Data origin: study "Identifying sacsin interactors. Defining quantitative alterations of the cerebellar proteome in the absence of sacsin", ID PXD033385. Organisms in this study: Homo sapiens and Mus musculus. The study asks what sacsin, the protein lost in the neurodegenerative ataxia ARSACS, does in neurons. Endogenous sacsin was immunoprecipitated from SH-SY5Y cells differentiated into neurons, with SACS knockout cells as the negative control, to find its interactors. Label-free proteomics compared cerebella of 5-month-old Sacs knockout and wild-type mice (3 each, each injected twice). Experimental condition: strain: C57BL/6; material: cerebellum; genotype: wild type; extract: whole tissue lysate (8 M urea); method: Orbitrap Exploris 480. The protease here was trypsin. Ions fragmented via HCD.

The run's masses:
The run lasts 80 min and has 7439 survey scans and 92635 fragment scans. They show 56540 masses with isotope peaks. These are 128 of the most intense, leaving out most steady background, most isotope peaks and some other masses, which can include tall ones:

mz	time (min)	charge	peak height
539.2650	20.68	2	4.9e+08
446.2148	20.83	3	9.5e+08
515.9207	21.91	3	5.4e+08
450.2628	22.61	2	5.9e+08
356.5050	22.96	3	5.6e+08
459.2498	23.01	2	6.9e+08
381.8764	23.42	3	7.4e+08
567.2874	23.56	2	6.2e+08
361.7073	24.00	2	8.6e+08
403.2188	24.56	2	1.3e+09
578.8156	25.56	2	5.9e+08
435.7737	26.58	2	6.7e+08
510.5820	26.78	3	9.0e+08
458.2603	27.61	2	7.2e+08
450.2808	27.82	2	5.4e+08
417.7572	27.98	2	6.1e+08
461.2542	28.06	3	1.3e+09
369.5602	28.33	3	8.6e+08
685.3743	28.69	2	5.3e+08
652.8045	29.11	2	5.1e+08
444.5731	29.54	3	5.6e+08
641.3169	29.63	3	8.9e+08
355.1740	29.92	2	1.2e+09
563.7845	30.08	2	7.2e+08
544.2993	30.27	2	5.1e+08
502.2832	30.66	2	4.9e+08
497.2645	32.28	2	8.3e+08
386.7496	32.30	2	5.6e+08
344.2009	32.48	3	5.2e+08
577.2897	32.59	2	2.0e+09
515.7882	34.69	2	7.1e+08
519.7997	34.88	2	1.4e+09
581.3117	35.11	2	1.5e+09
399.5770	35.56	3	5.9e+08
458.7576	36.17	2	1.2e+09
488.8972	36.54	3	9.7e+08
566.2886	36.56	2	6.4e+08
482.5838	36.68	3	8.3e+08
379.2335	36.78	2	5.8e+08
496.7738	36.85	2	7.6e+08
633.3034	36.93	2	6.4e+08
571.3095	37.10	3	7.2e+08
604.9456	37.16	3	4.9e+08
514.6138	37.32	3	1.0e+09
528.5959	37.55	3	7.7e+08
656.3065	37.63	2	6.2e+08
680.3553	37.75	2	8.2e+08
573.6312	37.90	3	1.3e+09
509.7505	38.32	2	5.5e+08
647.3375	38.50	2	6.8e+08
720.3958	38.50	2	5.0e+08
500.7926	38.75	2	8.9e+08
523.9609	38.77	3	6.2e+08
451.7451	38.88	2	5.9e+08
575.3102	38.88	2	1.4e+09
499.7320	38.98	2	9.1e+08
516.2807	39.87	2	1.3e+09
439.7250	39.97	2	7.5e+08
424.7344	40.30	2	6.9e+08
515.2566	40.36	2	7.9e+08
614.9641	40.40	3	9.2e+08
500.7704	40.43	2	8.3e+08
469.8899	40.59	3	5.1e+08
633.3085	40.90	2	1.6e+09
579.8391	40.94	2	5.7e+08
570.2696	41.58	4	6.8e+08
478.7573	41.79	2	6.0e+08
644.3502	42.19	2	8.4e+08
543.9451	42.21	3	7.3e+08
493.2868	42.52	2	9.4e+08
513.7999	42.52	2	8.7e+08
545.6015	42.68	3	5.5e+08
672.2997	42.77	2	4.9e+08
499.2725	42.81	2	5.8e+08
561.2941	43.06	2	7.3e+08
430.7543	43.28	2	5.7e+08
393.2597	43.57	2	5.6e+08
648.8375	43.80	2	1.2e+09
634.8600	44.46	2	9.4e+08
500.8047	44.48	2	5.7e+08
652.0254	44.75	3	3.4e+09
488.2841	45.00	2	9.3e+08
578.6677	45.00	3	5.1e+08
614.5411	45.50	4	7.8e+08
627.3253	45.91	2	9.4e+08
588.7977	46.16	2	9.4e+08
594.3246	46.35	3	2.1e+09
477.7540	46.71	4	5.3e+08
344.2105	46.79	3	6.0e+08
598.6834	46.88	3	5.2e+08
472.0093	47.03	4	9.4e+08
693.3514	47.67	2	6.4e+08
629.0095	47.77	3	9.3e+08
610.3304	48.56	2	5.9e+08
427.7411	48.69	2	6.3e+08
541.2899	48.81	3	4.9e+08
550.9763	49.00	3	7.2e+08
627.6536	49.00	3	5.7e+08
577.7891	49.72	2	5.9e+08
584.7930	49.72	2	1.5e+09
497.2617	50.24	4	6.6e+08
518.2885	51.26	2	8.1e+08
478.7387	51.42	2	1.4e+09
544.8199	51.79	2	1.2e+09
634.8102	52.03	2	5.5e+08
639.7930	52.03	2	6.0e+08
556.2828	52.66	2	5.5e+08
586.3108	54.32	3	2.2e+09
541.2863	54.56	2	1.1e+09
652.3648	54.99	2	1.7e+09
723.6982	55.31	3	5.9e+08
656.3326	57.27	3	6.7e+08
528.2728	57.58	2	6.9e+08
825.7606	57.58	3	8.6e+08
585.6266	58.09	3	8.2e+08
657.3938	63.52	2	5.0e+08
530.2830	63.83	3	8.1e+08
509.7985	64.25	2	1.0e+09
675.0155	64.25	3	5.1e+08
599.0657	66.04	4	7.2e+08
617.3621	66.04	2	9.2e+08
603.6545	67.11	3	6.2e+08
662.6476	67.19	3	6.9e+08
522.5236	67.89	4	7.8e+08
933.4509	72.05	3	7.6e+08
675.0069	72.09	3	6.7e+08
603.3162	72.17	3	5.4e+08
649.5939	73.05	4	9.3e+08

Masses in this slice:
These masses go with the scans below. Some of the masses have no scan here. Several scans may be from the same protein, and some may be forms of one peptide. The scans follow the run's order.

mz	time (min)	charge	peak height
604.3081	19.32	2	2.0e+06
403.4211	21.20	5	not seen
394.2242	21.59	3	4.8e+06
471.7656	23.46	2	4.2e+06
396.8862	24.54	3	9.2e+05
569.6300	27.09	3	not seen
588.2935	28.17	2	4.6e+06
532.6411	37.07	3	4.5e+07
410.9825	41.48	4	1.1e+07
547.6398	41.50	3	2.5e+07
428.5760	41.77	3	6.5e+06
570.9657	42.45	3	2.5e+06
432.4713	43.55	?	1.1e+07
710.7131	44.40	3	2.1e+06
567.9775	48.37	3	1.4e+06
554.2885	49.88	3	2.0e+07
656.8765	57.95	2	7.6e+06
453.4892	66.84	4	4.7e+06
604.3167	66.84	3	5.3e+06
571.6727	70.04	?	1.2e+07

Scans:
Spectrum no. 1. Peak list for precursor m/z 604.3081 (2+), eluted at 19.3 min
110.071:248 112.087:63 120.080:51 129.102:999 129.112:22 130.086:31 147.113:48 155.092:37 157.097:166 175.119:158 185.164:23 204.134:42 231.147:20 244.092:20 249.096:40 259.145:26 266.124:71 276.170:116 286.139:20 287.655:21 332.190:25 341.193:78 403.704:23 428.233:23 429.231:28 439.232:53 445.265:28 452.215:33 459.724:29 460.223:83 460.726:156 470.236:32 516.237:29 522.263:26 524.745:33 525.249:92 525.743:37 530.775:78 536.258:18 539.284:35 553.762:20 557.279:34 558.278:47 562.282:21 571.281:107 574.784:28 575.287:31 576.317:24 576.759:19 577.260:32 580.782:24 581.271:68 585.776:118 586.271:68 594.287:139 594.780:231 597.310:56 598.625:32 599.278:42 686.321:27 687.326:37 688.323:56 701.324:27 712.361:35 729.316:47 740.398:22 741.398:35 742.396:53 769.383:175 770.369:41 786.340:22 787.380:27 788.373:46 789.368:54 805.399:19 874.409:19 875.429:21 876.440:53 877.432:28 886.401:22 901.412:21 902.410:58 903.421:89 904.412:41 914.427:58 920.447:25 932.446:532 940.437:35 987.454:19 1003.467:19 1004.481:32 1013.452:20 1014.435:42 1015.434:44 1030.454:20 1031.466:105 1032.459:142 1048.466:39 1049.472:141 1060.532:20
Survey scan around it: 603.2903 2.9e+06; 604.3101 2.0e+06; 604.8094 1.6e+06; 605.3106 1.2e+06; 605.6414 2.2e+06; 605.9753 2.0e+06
Assigned peaks: 129.10 (y1-H2O); 932.45 (y8); 110.07 (immonium H); 769.38 (y7); 276.17 (b2); 530.78 (y9++); 341.19 (y3); 581.27 (y5-H2O); 914.43 (y8-H2O); 439.23 (b3); 120.08 (immonium F); 147.11 (y1); 599.28 (y5); 204.13 (y2); 712.36 (y6); 1004.48 (b8); 470.24 (y4); 130.09 (y1-NH3); 259.15 (b2-NH3); 522.26 (y9-NH3++); 1060.53 (y9); 987.45 (b8-NH3)
Assignment: FKYGIEEHGK (99%)
Protein: Gap junction alpha-1 protein (Gja1, P23242)

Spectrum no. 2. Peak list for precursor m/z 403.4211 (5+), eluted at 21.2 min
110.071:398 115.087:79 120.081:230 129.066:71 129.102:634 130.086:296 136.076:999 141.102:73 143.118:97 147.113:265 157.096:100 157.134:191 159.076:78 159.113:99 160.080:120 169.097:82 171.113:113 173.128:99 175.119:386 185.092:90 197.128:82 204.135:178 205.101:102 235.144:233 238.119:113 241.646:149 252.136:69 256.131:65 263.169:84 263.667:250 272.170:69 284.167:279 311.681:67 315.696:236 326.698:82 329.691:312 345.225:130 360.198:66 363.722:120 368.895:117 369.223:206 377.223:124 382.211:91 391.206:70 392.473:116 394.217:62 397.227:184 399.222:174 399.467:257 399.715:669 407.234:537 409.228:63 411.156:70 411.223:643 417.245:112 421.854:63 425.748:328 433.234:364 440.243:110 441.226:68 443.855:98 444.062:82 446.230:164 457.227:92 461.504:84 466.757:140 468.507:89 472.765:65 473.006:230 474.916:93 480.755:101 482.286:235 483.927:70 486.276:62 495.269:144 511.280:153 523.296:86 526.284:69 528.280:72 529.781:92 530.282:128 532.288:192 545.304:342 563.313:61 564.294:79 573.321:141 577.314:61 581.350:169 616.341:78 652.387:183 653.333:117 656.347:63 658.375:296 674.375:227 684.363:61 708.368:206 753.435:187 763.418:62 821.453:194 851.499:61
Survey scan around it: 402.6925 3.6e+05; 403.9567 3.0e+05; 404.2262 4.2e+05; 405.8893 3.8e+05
Assigned peaks: 136.08 (immonium Y); 411.22 (b7++); 110.07 (immonium H); 175.12 (y1); 425.75 (y8++); 329.69 (b6++); 658.38 (b6); 284.17 (y8+++); 482.29 (y4); 753.44 (y7); 652.39 (y6); 581.35 (y5); 241.65 (y4++); 495.27 (b9++); 345.23 (y3); 377.22 (y7++); 529.78 (b10-H2O++); 326.70 (y6++)
Assignment: PIRPGHYPASSPTAVHAVR (99%)
Protein: Kinesin heavy chain isoform 5C (Kif5c, P28738)

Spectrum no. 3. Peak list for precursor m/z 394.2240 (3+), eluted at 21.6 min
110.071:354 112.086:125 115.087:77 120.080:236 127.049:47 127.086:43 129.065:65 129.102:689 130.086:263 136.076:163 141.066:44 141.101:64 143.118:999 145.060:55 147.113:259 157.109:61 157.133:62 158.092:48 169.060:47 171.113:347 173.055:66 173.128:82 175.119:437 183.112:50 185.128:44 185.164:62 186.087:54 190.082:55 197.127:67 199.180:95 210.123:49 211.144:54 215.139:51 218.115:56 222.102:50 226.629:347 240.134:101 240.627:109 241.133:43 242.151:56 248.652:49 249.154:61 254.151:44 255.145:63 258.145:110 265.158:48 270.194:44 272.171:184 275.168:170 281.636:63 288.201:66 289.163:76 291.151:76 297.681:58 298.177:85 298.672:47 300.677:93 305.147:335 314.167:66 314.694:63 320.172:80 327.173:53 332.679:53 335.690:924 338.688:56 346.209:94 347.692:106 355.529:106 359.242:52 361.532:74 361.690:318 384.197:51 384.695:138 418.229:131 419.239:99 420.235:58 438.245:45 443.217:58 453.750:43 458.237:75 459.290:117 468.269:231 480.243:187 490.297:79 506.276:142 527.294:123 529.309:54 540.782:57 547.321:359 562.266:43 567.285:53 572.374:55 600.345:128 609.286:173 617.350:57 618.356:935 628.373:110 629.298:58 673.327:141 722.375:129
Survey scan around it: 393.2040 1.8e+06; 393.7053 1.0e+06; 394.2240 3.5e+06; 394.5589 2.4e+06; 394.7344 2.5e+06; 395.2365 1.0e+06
Assigned peaks: 129.10 (y1-H2O); 110.07 (immonium H); 305.15 (b4++); 361.69 (b5++); 130.09 (y1-NH3); 147.11 (y1); 480.24 (b3); 609.29 (b4); 275.17 (y2); 418.23 (b6++); 722.38 (b5); 112.09 (immonium R-NH3); 459.29 (y4); 258.15 (y2-NH3); 240.63 (b3++); 346.21 (y3); 572.37 (y5); 453.75 (b7++)
Assignment: RWHELLAQK (99%)
Protein: Acid ceramidase (Asah1, Q9WV54)

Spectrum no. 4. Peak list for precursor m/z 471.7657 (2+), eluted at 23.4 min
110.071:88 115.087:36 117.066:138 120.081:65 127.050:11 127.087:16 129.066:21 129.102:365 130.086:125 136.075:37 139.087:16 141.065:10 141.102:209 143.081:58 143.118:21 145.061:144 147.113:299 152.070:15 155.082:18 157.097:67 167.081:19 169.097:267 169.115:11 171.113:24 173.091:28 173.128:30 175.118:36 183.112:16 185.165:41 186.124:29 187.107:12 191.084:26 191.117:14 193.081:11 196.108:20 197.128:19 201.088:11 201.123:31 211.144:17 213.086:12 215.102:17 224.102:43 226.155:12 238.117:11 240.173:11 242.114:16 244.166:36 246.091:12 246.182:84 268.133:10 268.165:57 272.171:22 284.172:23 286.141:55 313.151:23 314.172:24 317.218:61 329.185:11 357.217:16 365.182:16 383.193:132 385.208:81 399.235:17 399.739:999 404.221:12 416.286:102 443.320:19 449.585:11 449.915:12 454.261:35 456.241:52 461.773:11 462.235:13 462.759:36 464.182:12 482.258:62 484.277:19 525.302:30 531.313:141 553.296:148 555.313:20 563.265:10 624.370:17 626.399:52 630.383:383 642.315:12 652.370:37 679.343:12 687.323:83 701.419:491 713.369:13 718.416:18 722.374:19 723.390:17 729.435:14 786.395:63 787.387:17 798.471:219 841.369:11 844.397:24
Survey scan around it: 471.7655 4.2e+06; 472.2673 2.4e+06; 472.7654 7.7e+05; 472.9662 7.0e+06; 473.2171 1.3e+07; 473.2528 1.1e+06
Assigned peaks: 399.74 (y8++); 701.42 (y7); 630.38 (y6); 129.10 (y1-H2O); 147.11 (y1); 169.10 (internal PA); 798.47 (y8); 141.10 (internal PA-CO); 553.30 (internal PAVDVA); 145.06 (b2); 531.31 (y5); 117.07 (a2); 383.19 (internal PAVD); 130.09 (y1-NH3); 416.29 (y4); 246.18 (y2); 385.21 (internal AVDV); 482.26 (internal PAVDV); 317.22 (y3); 268.17 (internal PAV); 286.14 (internal AVD); 224.10 (b3-H2O); 462.76 (parent-H2O++); 171.11 (internal AV); 314.17 (internal VDV); 313.15 (b4); 143.12 (internal AV-CO); 215.10 (internal VD); 242.11 (b3); 187.11 (internal VD-CO); 679.34 (b8-H2O); 127.05 (b2-H2O)
Assignment: GSPAVDVAVK (99%)
Protein: Transthyretin (Ttr, P07309)

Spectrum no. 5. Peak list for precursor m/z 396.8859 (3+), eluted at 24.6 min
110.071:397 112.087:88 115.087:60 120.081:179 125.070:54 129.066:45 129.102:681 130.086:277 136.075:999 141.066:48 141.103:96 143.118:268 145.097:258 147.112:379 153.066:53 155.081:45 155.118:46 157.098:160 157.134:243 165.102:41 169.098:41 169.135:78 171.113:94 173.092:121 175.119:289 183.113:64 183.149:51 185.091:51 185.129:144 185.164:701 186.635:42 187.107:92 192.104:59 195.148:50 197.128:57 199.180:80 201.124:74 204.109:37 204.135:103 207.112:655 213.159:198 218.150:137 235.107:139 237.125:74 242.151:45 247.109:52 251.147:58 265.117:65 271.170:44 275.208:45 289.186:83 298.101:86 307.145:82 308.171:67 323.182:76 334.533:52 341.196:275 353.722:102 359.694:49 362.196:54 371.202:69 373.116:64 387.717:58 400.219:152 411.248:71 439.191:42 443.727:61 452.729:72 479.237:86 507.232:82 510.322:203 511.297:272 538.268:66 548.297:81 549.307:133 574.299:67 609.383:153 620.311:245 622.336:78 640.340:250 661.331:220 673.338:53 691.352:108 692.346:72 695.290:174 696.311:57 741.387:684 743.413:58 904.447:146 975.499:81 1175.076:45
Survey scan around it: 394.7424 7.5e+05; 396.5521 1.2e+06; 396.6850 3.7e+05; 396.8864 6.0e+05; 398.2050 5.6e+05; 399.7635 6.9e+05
Assigned peaks: none
Assignment: no peptide assigned

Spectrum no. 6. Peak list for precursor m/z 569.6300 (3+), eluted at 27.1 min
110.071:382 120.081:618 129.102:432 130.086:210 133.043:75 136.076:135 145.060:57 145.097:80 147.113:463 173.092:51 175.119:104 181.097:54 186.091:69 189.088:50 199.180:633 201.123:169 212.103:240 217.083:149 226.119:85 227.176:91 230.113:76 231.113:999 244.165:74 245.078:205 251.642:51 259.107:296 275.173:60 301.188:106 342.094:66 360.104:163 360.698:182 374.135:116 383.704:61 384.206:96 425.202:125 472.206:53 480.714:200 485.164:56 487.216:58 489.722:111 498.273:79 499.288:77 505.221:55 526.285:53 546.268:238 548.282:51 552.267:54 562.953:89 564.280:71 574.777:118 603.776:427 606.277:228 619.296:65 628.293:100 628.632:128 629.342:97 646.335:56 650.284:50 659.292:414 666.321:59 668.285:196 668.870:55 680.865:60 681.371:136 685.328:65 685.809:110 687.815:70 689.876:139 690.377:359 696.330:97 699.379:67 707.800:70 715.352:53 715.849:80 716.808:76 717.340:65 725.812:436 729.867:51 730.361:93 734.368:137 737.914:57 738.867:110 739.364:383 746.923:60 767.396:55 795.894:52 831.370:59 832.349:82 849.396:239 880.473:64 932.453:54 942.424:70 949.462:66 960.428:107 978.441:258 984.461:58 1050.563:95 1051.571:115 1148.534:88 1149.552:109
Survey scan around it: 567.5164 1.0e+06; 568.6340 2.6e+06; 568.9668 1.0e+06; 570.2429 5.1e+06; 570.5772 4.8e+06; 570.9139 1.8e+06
Assigned peaks: 147.11 (y1); 129.10 (y1-H2O); 739.36 (y12++); 978.44 (y7); 849.40 (y6); 546.27 (y8++); 130.09 (y1-NH3); 480.71 (y7-H2O++); 425.20 (y6++); 489.72 (y7++); 960.43 (y7-H2O); 730.36 (y12-H2O++); 499.29 (b5-H2O); 133.04 (immonium C(cam)); 831.37 (y6-H2O)
Assignment: KTVTSVLEEC[Carbamidomethyl]EQRK (90%)
Protein: Protein mono-ADP-ribosyltransferase PARP15 (PARP15, Q460N3, Homo sapiens)

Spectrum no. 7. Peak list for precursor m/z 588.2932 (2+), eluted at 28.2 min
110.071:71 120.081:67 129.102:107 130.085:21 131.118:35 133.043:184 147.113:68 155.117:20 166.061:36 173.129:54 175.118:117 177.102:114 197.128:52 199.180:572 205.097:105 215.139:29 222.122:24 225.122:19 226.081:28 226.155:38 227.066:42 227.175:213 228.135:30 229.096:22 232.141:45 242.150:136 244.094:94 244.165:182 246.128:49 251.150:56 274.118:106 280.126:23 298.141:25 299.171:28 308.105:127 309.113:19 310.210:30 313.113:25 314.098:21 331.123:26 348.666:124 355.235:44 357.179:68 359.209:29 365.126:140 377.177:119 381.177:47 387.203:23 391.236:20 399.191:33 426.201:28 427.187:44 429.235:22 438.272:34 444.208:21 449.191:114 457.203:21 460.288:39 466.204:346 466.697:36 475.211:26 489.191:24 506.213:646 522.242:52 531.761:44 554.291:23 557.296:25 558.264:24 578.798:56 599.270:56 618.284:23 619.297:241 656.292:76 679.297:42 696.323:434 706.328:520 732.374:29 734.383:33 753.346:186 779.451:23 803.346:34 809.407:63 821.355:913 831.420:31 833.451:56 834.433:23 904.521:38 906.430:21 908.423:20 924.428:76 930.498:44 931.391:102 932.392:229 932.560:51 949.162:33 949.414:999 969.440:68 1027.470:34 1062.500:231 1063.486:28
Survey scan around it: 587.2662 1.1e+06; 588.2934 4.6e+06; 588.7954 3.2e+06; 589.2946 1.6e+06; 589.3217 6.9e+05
Assigned peaks: 949.41 (y9); 821.36 (y8); 506.21 (y5); 199.18 (a2); 706.33 (y7); 466.20 (y9-H2O++); 619.30 (y6); 1062.50 (y10); 932.39 (y9-NH3); 227.18 (b2); 242.15 (internal LQ); 175.12 (y1); 449.19 (y4); 244.09 (internal QD); 355.24 (b3); 466.70 (y9-NH3++); 803.35 (y8-H2O); 228.14 (internal LGG); 331.12 (internal QDS); 475.21 (y9++); 313.11 (internal QDS-H2O); 557.30 (b5); 489.19 (y5-NH3); 444.21 (internal LQDS)
Assignment: ILQDSLGGNCR (99%)
Protein: Kinesin heavy chain isoform 5C (Kif5c, P28738) (or a close relative)

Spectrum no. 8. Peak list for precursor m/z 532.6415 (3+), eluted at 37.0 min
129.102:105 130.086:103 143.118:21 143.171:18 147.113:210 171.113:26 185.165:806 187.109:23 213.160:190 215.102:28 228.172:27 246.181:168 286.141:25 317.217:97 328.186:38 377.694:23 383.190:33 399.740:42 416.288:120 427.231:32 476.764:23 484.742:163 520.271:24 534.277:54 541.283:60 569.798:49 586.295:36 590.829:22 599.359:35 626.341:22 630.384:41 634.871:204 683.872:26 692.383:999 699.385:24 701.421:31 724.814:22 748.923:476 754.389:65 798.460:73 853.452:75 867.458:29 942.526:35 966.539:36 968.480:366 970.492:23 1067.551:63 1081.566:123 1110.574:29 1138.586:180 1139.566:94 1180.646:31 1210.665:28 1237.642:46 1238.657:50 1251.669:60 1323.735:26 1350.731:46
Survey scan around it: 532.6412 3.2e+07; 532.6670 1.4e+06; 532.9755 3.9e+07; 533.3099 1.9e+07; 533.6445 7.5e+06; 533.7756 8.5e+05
Relative to scan 4, this peptide measures about 653.39 Da heavier. The peaks in common include that scan's y1, y2, y3, y4, y6, y7 and y8++. Shifted by that mass: scan 4's b4 to 966.54 (b10 here).
Assigned peaks: 692.38 (y14++); 185.17 (a2); 748.92 (y15++); 147.11 (y1); 634.87 (y13++); 213.16 (b2); 246.18 (y2); 416.29 (y4); 129.10 (y1-H2O); 130.09 (y1-NH3); 317.22 (y3); 798.46 (parent++); 1350.73 (b14); 399.74 (y8++); 630.38 (y6); 328.19 (b3); 966.54 (b10); 942.53 (y10); 599.36 (y12++); 383.19 (internal PAVD); 701.42 (y7); 1180.65 (b12); 215.10 (internal VD); 228.17 (y2-H2O); 683.87 (y14-NH3++); 171.11 (internal AV); 286.14 (internal DAV); 187.11 (internal VD-CO); 590.83 (b12++); 143.12 (internal AV-CO)
Assignment: VLDAVRGSPAVDVAVK (98%)
Protein: Transthyretin (Ttr, P07309)

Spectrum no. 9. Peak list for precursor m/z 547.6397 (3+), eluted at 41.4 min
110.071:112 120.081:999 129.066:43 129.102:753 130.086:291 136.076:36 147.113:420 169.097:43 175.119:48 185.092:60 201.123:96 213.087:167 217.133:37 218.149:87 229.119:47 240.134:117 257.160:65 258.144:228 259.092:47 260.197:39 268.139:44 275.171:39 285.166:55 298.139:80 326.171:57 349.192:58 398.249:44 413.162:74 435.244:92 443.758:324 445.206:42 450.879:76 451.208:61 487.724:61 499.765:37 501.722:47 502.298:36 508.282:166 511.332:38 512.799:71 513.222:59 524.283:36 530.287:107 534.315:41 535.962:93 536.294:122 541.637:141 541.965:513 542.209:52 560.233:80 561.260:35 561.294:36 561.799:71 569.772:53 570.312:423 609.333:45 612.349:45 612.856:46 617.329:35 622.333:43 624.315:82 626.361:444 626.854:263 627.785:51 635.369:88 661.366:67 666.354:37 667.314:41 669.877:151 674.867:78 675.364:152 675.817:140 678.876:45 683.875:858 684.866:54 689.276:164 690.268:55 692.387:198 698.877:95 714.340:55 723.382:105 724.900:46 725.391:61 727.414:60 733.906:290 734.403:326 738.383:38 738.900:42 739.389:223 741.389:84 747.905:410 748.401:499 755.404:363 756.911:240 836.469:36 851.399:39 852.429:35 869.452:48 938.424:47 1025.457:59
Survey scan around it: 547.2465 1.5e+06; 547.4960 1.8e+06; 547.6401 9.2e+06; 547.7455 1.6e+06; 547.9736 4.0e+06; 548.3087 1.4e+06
Assigned peaks: 683.88 (b11++); 129.10 (y1-H2O); 541.97 (parent-NH3+++); 748.40 (b12++ isotope); 626.36 (b5); 570.31 (b9++); 147.11 (y1); 747.91 (b12++); 755.40 (b6); 443.76 (y7++); 130.09 (y1-NH3); 626.85 (b10++); 258.14 (y2-NH3); 739.39 (b12-NH3++); 508.28 (y8++); 675.36 (b11-NH3++); 669.88 (y11-H2O++); 541.64 (parent-H2O+++); 201.12 (internal ID-CO); 435.24 (y7-NH3++); 674.87 (b11-H2O++); 512.80 (b8++); 561.80 (b9-NH3++); 257.16 (y2-H2O); 727.41 (a6); 285.17 (b2); 229.12 (internal ID); 609.33 (b5-NH3); 678.88 (y11++); 398.25 (b3); 268.14 (b2-NH3); 622.33 (y10++); 738.90 (b12-H2O++); 275.17 (y2); 738.38 (b6-NH3); 511.33 (b4); 499.77 (y8-NH3++); 502.30 (y4); 617.33 (y5)
Assignment: QRIIDEIRDLNQK (99%)
Protein: Kinesin heavy chain isoform 5C (Kif5c, P28738)
Further peaks fit a co-eluting peptide: FPAEDEFPDLSSHNNHMAK [z=4] - 218.15 (y2); 349.19 (y3); 445.21 (b4); 560.23 (b5); 689.28 (b6); 851.40 (y7); 938.42 (y8); 1025.46 (y9)

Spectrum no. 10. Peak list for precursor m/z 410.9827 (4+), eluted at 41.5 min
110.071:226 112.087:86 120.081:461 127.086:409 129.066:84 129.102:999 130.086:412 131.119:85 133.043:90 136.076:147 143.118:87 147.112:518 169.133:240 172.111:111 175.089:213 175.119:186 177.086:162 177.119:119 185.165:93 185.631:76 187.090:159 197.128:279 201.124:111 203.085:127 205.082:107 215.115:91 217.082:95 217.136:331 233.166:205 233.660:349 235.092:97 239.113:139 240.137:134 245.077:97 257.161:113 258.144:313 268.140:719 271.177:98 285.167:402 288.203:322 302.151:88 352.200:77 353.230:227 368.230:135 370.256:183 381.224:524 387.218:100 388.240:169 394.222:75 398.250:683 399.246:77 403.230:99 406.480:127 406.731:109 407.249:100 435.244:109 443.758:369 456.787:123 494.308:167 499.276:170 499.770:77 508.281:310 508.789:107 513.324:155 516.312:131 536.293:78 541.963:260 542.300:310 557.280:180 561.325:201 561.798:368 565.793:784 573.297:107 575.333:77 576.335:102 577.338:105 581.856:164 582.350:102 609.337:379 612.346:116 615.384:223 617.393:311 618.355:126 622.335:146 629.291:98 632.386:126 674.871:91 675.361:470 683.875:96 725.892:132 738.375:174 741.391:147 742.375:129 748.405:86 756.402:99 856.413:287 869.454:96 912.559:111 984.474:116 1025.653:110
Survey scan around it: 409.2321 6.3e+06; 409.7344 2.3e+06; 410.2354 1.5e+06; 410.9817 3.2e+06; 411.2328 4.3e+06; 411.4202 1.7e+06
The same neutral mass as scan 9, in a different charge state and at about the same time. The peaks in common include that scan's b2, b3, b11++, y1, y7++, y8++ and y10++.
Assigned peaks: 129.10 (y1-H2O); 565.79 (y9++); 268.14 (b2-NH3); 398.25 (b3); 381.22 (b3-NH3); 147.11 (y1); 675.36 (b11-NH3++); 130.09 (y1-NH3); 285.17 (b2); 609.34 (b5-NH3); 443.76 (y7++); 561.80 (b9-NH3++); 258.14 (y2-NH3); 508.28 (y8++); 370.26 (a3); 557.28 (y9-NH3++); 738.38 (b6-NH3); 499.28 (y8-H2O++); 494.31 (b4-NH3); 622.34 (y10++); 406.48 (parent-H2O++++); 257.16 (y2-H2O); 406.73 (parent-H2O++++ isotope); 435.24 (y7-NH3++); 387.22 (y6++); 756.40 (y6-NH3); 245.08 (internal DE); 683.88 (b11++); 217.08 (internal DE-CO); 674.87 (b11-H2O++); 112.09 (immonium R-NH3); 499.77 (y8-NH3++)
Assignment: QRIIDEIRDLNQK (99%)
Protein: Kinesin heavy chain isoform 5C (Kif5c, P28738)

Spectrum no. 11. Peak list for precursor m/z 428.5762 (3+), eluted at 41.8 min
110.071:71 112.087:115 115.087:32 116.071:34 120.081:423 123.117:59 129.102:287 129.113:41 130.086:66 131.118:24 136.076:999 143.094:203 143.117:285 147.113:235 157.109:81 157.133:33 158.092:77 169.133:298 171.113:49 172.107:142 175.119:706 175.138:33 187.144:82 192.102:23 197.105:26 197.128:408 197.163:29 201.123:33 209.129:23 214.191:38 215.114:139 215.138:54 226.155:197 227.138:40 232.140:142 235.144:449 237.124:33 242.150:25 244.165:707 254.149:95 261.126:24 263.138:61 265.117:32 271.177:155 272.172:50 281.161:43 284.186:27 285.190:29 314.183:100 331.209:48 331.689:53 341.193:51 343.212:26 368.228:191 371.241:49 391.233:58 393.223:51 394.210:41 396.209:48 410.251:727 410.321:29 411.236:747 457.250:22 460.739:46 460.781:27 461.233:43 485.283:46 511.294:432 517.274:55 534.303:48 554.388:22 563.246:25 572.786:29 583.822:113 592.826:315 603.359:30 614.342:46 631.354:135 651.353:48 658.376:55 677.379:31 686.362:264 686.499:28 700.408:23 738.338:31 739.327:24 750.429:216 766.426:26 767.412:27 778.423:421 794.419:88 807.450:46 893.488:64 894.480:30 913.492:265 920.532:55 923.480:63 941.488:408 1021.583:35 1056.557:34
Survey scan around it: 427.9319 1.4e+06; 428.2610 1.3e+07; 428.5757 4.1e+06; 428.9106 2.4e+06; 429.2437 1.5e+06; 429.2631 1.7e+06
Assigned peaks: 136.08 (immonium Y); 244.17 (y2); 235.14 (a2); 511.29 (y8++); 120.08 (immonium F); 592.83 (y9++); 129.10 (y1-H2O); 147.11 (y1); 226.16 (y2-H2O); 112.09 (immonium R-NH3); 583.82 (y9-H2O++); 130.09 (y1-NH3); 893.49 (b7); 263.14 (b2); 391.23 (y3); 920.53 (y7); 371.24 (internal TIR); 651.35 (y5); 534.30 (internal YTIR); 807.45 (y6); 129.11 (immonium R); 227.14 (y2-NH3); 1021.58 (y8)
Assignment: VYTIRPYFPK (99%)
Protein: Protein O-GlcNAcase (Oga, Q9EQQ9)

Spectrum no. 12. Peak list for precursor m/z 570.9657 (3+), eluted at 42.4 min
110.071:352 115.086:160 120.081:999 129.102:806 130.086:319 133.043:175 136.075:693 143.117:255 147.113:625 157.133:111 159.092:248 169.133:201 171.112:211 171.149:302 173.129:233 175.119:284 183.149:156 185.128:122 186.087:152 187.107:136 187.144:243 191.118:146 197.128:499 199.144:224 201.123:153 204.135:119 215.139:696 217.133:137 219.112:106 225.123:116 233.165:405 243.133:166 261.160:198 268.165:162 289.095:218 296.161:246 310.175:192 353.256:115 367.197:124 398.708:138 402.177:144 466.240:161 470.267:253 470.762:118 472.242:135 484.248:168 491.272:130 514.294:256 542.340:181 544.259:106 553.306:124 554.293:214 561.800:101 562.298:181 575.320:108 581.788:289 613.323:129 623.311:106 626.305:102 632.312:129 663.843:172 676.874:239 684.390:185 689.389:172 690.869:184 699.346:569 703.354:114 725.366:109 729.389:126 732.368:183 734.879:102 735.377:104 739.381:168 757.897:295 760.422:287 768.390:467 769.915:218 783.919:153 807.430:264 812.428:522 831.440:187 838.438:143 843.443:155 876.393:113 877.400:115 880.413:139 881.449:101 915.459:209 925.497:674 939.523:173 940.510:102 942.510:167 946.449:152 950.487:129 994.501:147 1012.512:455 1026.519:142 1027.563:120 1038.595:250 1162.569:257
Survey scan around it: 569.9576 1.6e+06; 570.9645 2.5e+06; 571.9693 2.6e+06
Assigned peaks: 129.10 (y1-H2O); 215.14 (a2); 925.50 (y8); 147.11 (y1); 699.35 (y6); 812.43 (y7); 110.07 (immonium H); 130.09 (y1-NH3); 1038.60 (y9); 296.16 (b3-H2O); 133.04 (immonium C(cam)); 663.84 (y11++); 484.25 (y4); 243.13 (b2); 466.24 (y4-H2O); 201.12 (y2-NH3); 402.18 (internal C[Carbamidomethyl]QL); 367.20 (b4-H2O); 225.12 (b2-H2O); 575.32 (y10-NH3++); 735.38 (y13++ isotope); 734.88 (y13++); 881.45 (b8-H2O)
Assignment: ELAAC[Carbamidomethyl]QLLISQHEAK (99%)
Protein: Kinesin heavy chain isoform 5C (Kif5c, P28738)
Further peaks fit a co-eluting peptide: KPFPDFVYK [z=2] - 310.18 (y2); 732.37 (b6); 768.39 (y6); 831.44 (b7); 915.46 (y7); 994.50 (b8); 1012.51 (y8)

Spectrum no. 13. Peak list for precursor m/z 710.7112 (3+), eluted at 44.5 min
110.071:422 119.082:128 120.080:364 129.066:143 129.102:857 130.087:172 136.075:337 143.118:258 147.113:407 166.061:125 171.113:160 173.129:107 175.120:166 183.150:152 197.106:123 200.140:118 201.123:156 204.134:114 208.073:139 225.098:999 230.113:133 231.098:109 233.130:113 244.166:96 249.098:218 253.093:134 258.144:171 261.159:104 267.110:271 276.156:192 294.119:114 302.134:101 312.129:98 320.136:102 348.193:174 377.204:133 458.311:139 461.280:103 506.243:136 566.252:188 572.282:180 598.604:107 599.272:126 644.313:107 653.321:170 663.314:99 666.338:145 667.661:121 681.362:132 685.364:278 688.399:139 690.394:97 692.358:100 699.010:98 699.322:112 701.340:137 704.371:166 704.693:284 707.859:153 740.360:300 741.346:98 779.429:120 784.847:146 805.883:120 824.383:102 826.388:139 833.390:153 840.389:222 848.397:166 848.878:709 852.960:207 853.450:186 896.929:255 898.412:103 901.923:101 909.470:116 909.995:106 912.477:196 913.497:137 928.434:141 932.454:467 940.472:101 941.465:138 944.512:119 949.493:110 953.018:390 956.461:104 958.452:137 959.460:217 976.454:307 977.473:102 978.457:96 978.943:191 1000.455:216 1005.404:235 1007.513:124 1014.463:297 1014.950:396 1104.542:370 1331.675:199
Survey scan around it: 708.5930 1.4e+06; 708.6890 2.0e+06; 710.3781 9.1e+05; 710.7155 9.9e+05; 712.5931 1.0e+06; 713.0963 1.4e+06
Assigned peaks: 225.10 (b2); 129.10 (y1-H2O); 110.07 (immonium H); 147.11 (y1); 953.02 (y16++); 1104.54 (y9); 120.08 (immonium F); 976.45 (y8); 704.69 (parent-NH3+++); 685.36 (b6); 959.46 (y8-H2O isotope); 852.96 (y14++); 1331.68 (y11); 276.16 (y2); 572.28 (b5); 348.19 (internal SIF); 130.09 (y1-NH3); 258.14 (y2-H2O); 848.40 (y7); 704.37 (parent-H2O+++); 666.34 (y11++); 701.34 (y6-H2O); 958.45 (y8-H2O); 506.24 (y4); 377.20 (y3); 681.36 (y17+++); 197.11 (a2); 779.43 (y13++); 944.51 (y16-NH3++); 294.12 (b3-H2O); 312.13 (b3)
Assignment: SHSIFLINIKQENVETEK at M+1 (99%)
Protein: Kinesin heavy chain isoform 5C (Kif5c, P28738)

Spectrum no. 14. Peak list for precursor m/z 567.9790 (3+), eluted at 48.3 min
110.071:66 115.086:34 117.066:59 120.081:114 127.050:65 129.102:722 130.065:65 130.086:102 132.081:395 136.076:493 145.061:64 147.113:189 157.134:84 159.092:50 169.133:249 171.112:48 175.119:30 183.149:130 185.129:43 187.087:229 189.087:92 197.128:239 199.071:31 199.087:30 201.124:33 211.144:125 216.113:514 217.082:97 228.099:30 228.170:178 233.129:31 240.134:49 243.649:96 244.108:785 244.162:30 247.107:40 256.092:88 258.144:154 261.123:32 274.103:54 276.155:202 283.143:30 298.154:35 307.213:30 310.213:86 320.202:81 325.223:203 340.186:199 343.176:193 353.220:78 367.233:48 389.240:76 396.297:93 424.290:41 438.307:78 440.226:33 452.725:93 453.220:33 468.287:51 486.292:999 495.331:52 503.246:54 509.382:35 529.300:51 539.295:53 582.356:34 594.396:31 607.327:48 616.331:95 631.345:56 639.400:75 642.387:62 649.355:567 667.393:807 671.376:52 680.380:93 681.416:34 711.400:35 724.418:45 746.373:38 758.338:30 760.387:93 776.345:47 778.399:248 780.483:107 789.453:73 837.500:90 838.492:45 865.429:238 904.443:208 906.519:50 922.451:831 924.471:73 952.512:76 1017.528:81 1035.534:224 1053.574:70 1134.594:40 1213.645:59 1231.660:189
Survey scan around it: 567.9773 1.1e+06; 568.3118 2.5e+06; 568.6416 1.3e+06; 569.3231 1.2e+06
Assigned peaks: 486.29 (y4); 922.45 (y8); 667.39 (b6); 244.11 (b2); 129.10 (y1-H2O); 649.36 (y5); 216.11 (a2); 136.08 (immonium Y); 169.13 (internal PV-CO); 778.40 (y6); 197.13 (internal PV); 865.43 (y7); 1035.53 (y9); 904.44 (y8-H2O); 325.22 (internal VKP); 276.16 (y2); 340.19 (internal PLE); 343.18 (b3); 147.11 (y1); 1231.66 (y11); 228.17 (internal VK); 258.14 (y2-H2O); 183.15 (internal PL-CO); 211.14 (internal PL); 780.48 (b7); 130.09 (y1-NH3); 217.08 (internal SE); 243.65 (y4++); 616.33 (y11++); 452.73 (y8-H2O++); 760.39 (y6-H2O); 680.38 (y12++); 189.09 (internal SE-CO); 837.50 (b8); 256.09 (internal GSE-H2O); 310.21 (internal PVI); 1017.53 (y9-H2O); 438.31 (internal KPVI); 389.24 (y3); 639.40 (a6); 1053.57 (b10); 127.05 (internal GS-H2O); 145.06 (internal GS); 117.07 (internal GS-CO); 1213.65 (y11-H2O); 631.35 (y5-H2O); 503.25 (internal EYPL); 274.10 (internal GSE); 671.38 (y12-H2O++); 159.09 (immonium W); 906.52 (b9-H2O); 171.11 (internal IG); 367.23 (internal PVIG); 607.33 (y11-H2O++); 424.29 (internal VKPV); 1134.59 (y10); 453.22 (y8-NH3++); 261.12 (internal YP); 233.13 (internal YP-CO); 199.07 (internal SE-H2O)
Assignment: GWVKPVIGSEYPLEK (99%)
Protein: Quinone oxidoreductase (Cryz, P47199)

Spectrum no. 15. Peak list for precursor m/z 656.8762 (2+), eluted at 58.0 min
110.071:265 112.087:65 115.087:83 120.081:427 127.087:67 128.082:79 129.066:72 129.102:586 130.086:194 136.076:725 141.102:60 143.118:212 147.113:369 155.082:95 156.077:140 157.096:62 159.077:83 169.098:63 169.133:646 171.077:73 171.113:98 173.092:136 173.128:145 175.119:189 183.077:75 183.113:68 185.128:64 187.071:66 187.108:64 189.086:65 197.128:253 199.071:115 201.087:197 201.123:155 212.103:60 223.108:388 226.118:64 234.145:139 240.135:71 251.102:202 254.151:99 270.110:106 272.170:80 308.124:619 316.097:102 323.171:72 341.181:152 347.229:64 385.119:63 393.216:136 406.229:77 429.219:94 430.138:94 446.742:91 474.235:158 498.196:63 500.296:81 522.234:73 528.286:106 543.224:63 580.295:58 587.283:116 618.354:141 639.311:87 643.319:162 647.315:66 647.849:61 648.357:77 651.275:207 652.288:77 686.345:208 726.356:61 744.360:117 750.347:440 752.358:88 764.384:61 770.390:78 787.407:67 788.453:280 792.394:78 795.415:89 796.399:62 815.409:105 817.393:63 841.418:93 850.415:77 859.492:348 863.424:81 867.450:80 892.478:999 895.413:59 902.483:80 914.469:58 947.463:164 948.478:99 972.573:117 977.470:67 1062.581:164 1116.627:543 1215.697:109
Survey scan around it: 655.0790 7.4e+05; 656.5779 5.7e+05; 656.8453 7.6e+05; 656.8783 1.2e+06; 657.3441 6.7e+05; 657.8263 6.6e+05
Assigned peaks: 169.13 (a2); 129.10 (y1-H2O); 1116.63 (y12); 147.11 (y1); 859.49 (y9); 788.45 (y8); 197.13 (b2); 130.09 (y1-NH3); 341.18 (b4); 618.35 (y6); 234.15 (y2); 972.57 (y10); 1215.70 (y13); 254.15 (b3); 867.45 (b10); 648.36 (parent-NH3++); 323.17 (b4-H2O); 347.23 (y3)
Assignment: PVGSLAGIGDVLSK (99%)
Protein: Barrier-to-autointegration factor (Banf1, O54962)

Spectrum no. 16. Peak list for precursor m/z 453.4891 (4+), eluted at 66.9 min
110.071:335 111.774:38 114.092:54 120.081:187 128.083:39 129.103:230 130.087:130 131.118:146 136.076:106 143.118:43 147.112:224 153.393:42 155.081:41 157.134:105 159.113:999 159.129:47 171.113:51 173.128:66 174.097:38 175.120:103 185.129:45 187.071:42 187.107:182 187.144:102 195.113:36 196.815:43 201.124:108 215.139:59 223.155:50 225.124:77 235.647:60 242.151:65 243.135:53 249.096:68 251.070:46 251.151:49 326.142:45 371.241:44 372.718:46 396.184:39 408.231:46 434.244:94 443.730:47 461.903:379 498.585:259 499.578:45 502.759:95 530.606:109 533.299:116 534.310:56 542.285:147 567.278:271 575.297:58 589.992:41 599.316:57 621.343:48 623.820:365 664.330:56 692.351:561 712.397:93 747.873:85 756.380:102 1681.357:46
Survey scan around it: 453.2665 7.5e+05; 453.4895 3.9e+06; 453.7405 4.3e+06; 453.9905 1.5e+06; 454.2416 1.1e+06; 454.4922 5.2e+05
Assigned peaks: 159.11 (a2); 692.35 (y10++); 461.90 (y10+++); 623.82 (y9++); 110.07 (immonium H); 567.28 (y8++); 187.11 (b2); 542.29 (y12+++); 175.12 (y1); 756.38 (y11++); 502.76 (y7++); 747.87 (y11-NH3++); 225.12 (internal LE-H2O); 242.15 (internal LQ); 215.14 (internal LE-CO); 243.14 (internal LE); 223.16 (internal HL-CO); 251.15 (internal HL); 372.72 (y5++)
Assignment: SVLQHLEMELNRWR (99%)
Protein: Kinesin heavy chain isoform 5C (Kif5c, P28738)

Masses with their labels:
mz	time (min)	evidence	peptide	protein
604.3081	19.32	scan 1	FKYGIEEHGK	Gja1
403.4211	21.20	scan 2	PIRPGHYPASSPTAVHAVR	Kif5c
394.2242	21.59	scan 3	RWHELLAQK	Asah1
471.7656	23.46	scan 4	GSPAVDVAVK	Ttr
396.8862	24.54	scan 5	unassigned	-
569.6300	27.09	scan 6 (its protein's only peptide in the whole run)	KTVTSVLEEC[Carbamidomethyl]EQRK	PARP15 (rests on one peptide)
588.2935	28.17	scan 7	ILQDSLGGNCR	Kif5c (or a close relative)
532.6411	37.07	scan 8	VLDAVRGSPAVDVAVK	Ttr
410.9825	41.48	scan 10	QRIIDEIRDLNQK	Kif5c
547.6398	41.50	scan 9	QRIIDEIRDLNQK	Kif5c
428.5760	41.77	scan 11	VYTIRPYFPK	Oga
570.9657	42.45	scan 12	ELAAC[Carbamidomethyl]QLLISQHEAK	Kif5c
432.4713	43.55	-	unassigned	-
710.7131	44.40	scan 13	SHSIFLINIKQENVETEK at M+1	Kif5c
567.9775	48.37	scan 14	GWVKPVIGSEYPLEK	Cryz
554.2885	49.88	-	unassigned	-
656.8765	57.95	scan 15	PVGSLAGIGDVLSK	Banf1
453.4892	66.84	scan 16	SVLQHLEMELNRWR	Kif5c
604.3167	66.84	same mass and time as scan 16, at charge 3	SVLQHLEMELNRWR	Kif5c
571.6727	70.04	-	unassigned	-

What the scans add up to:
- Scans 2, 7, 9, 10, 12, 13 and 16: 6 peptides of Kinesin heavy chain isoform 5C (Kif5c, P28738). These scans cover residues 205-222, 287-297, 358-371, 624-638, 728-740 and 924-942 of its 956 residues. 1 of the peptides could also come from a close relative.
- Scans 4 and 8: 2 peptides of Transthyretin (Ttr, P07309). These scans cover residues 36-51 of its 147 residues.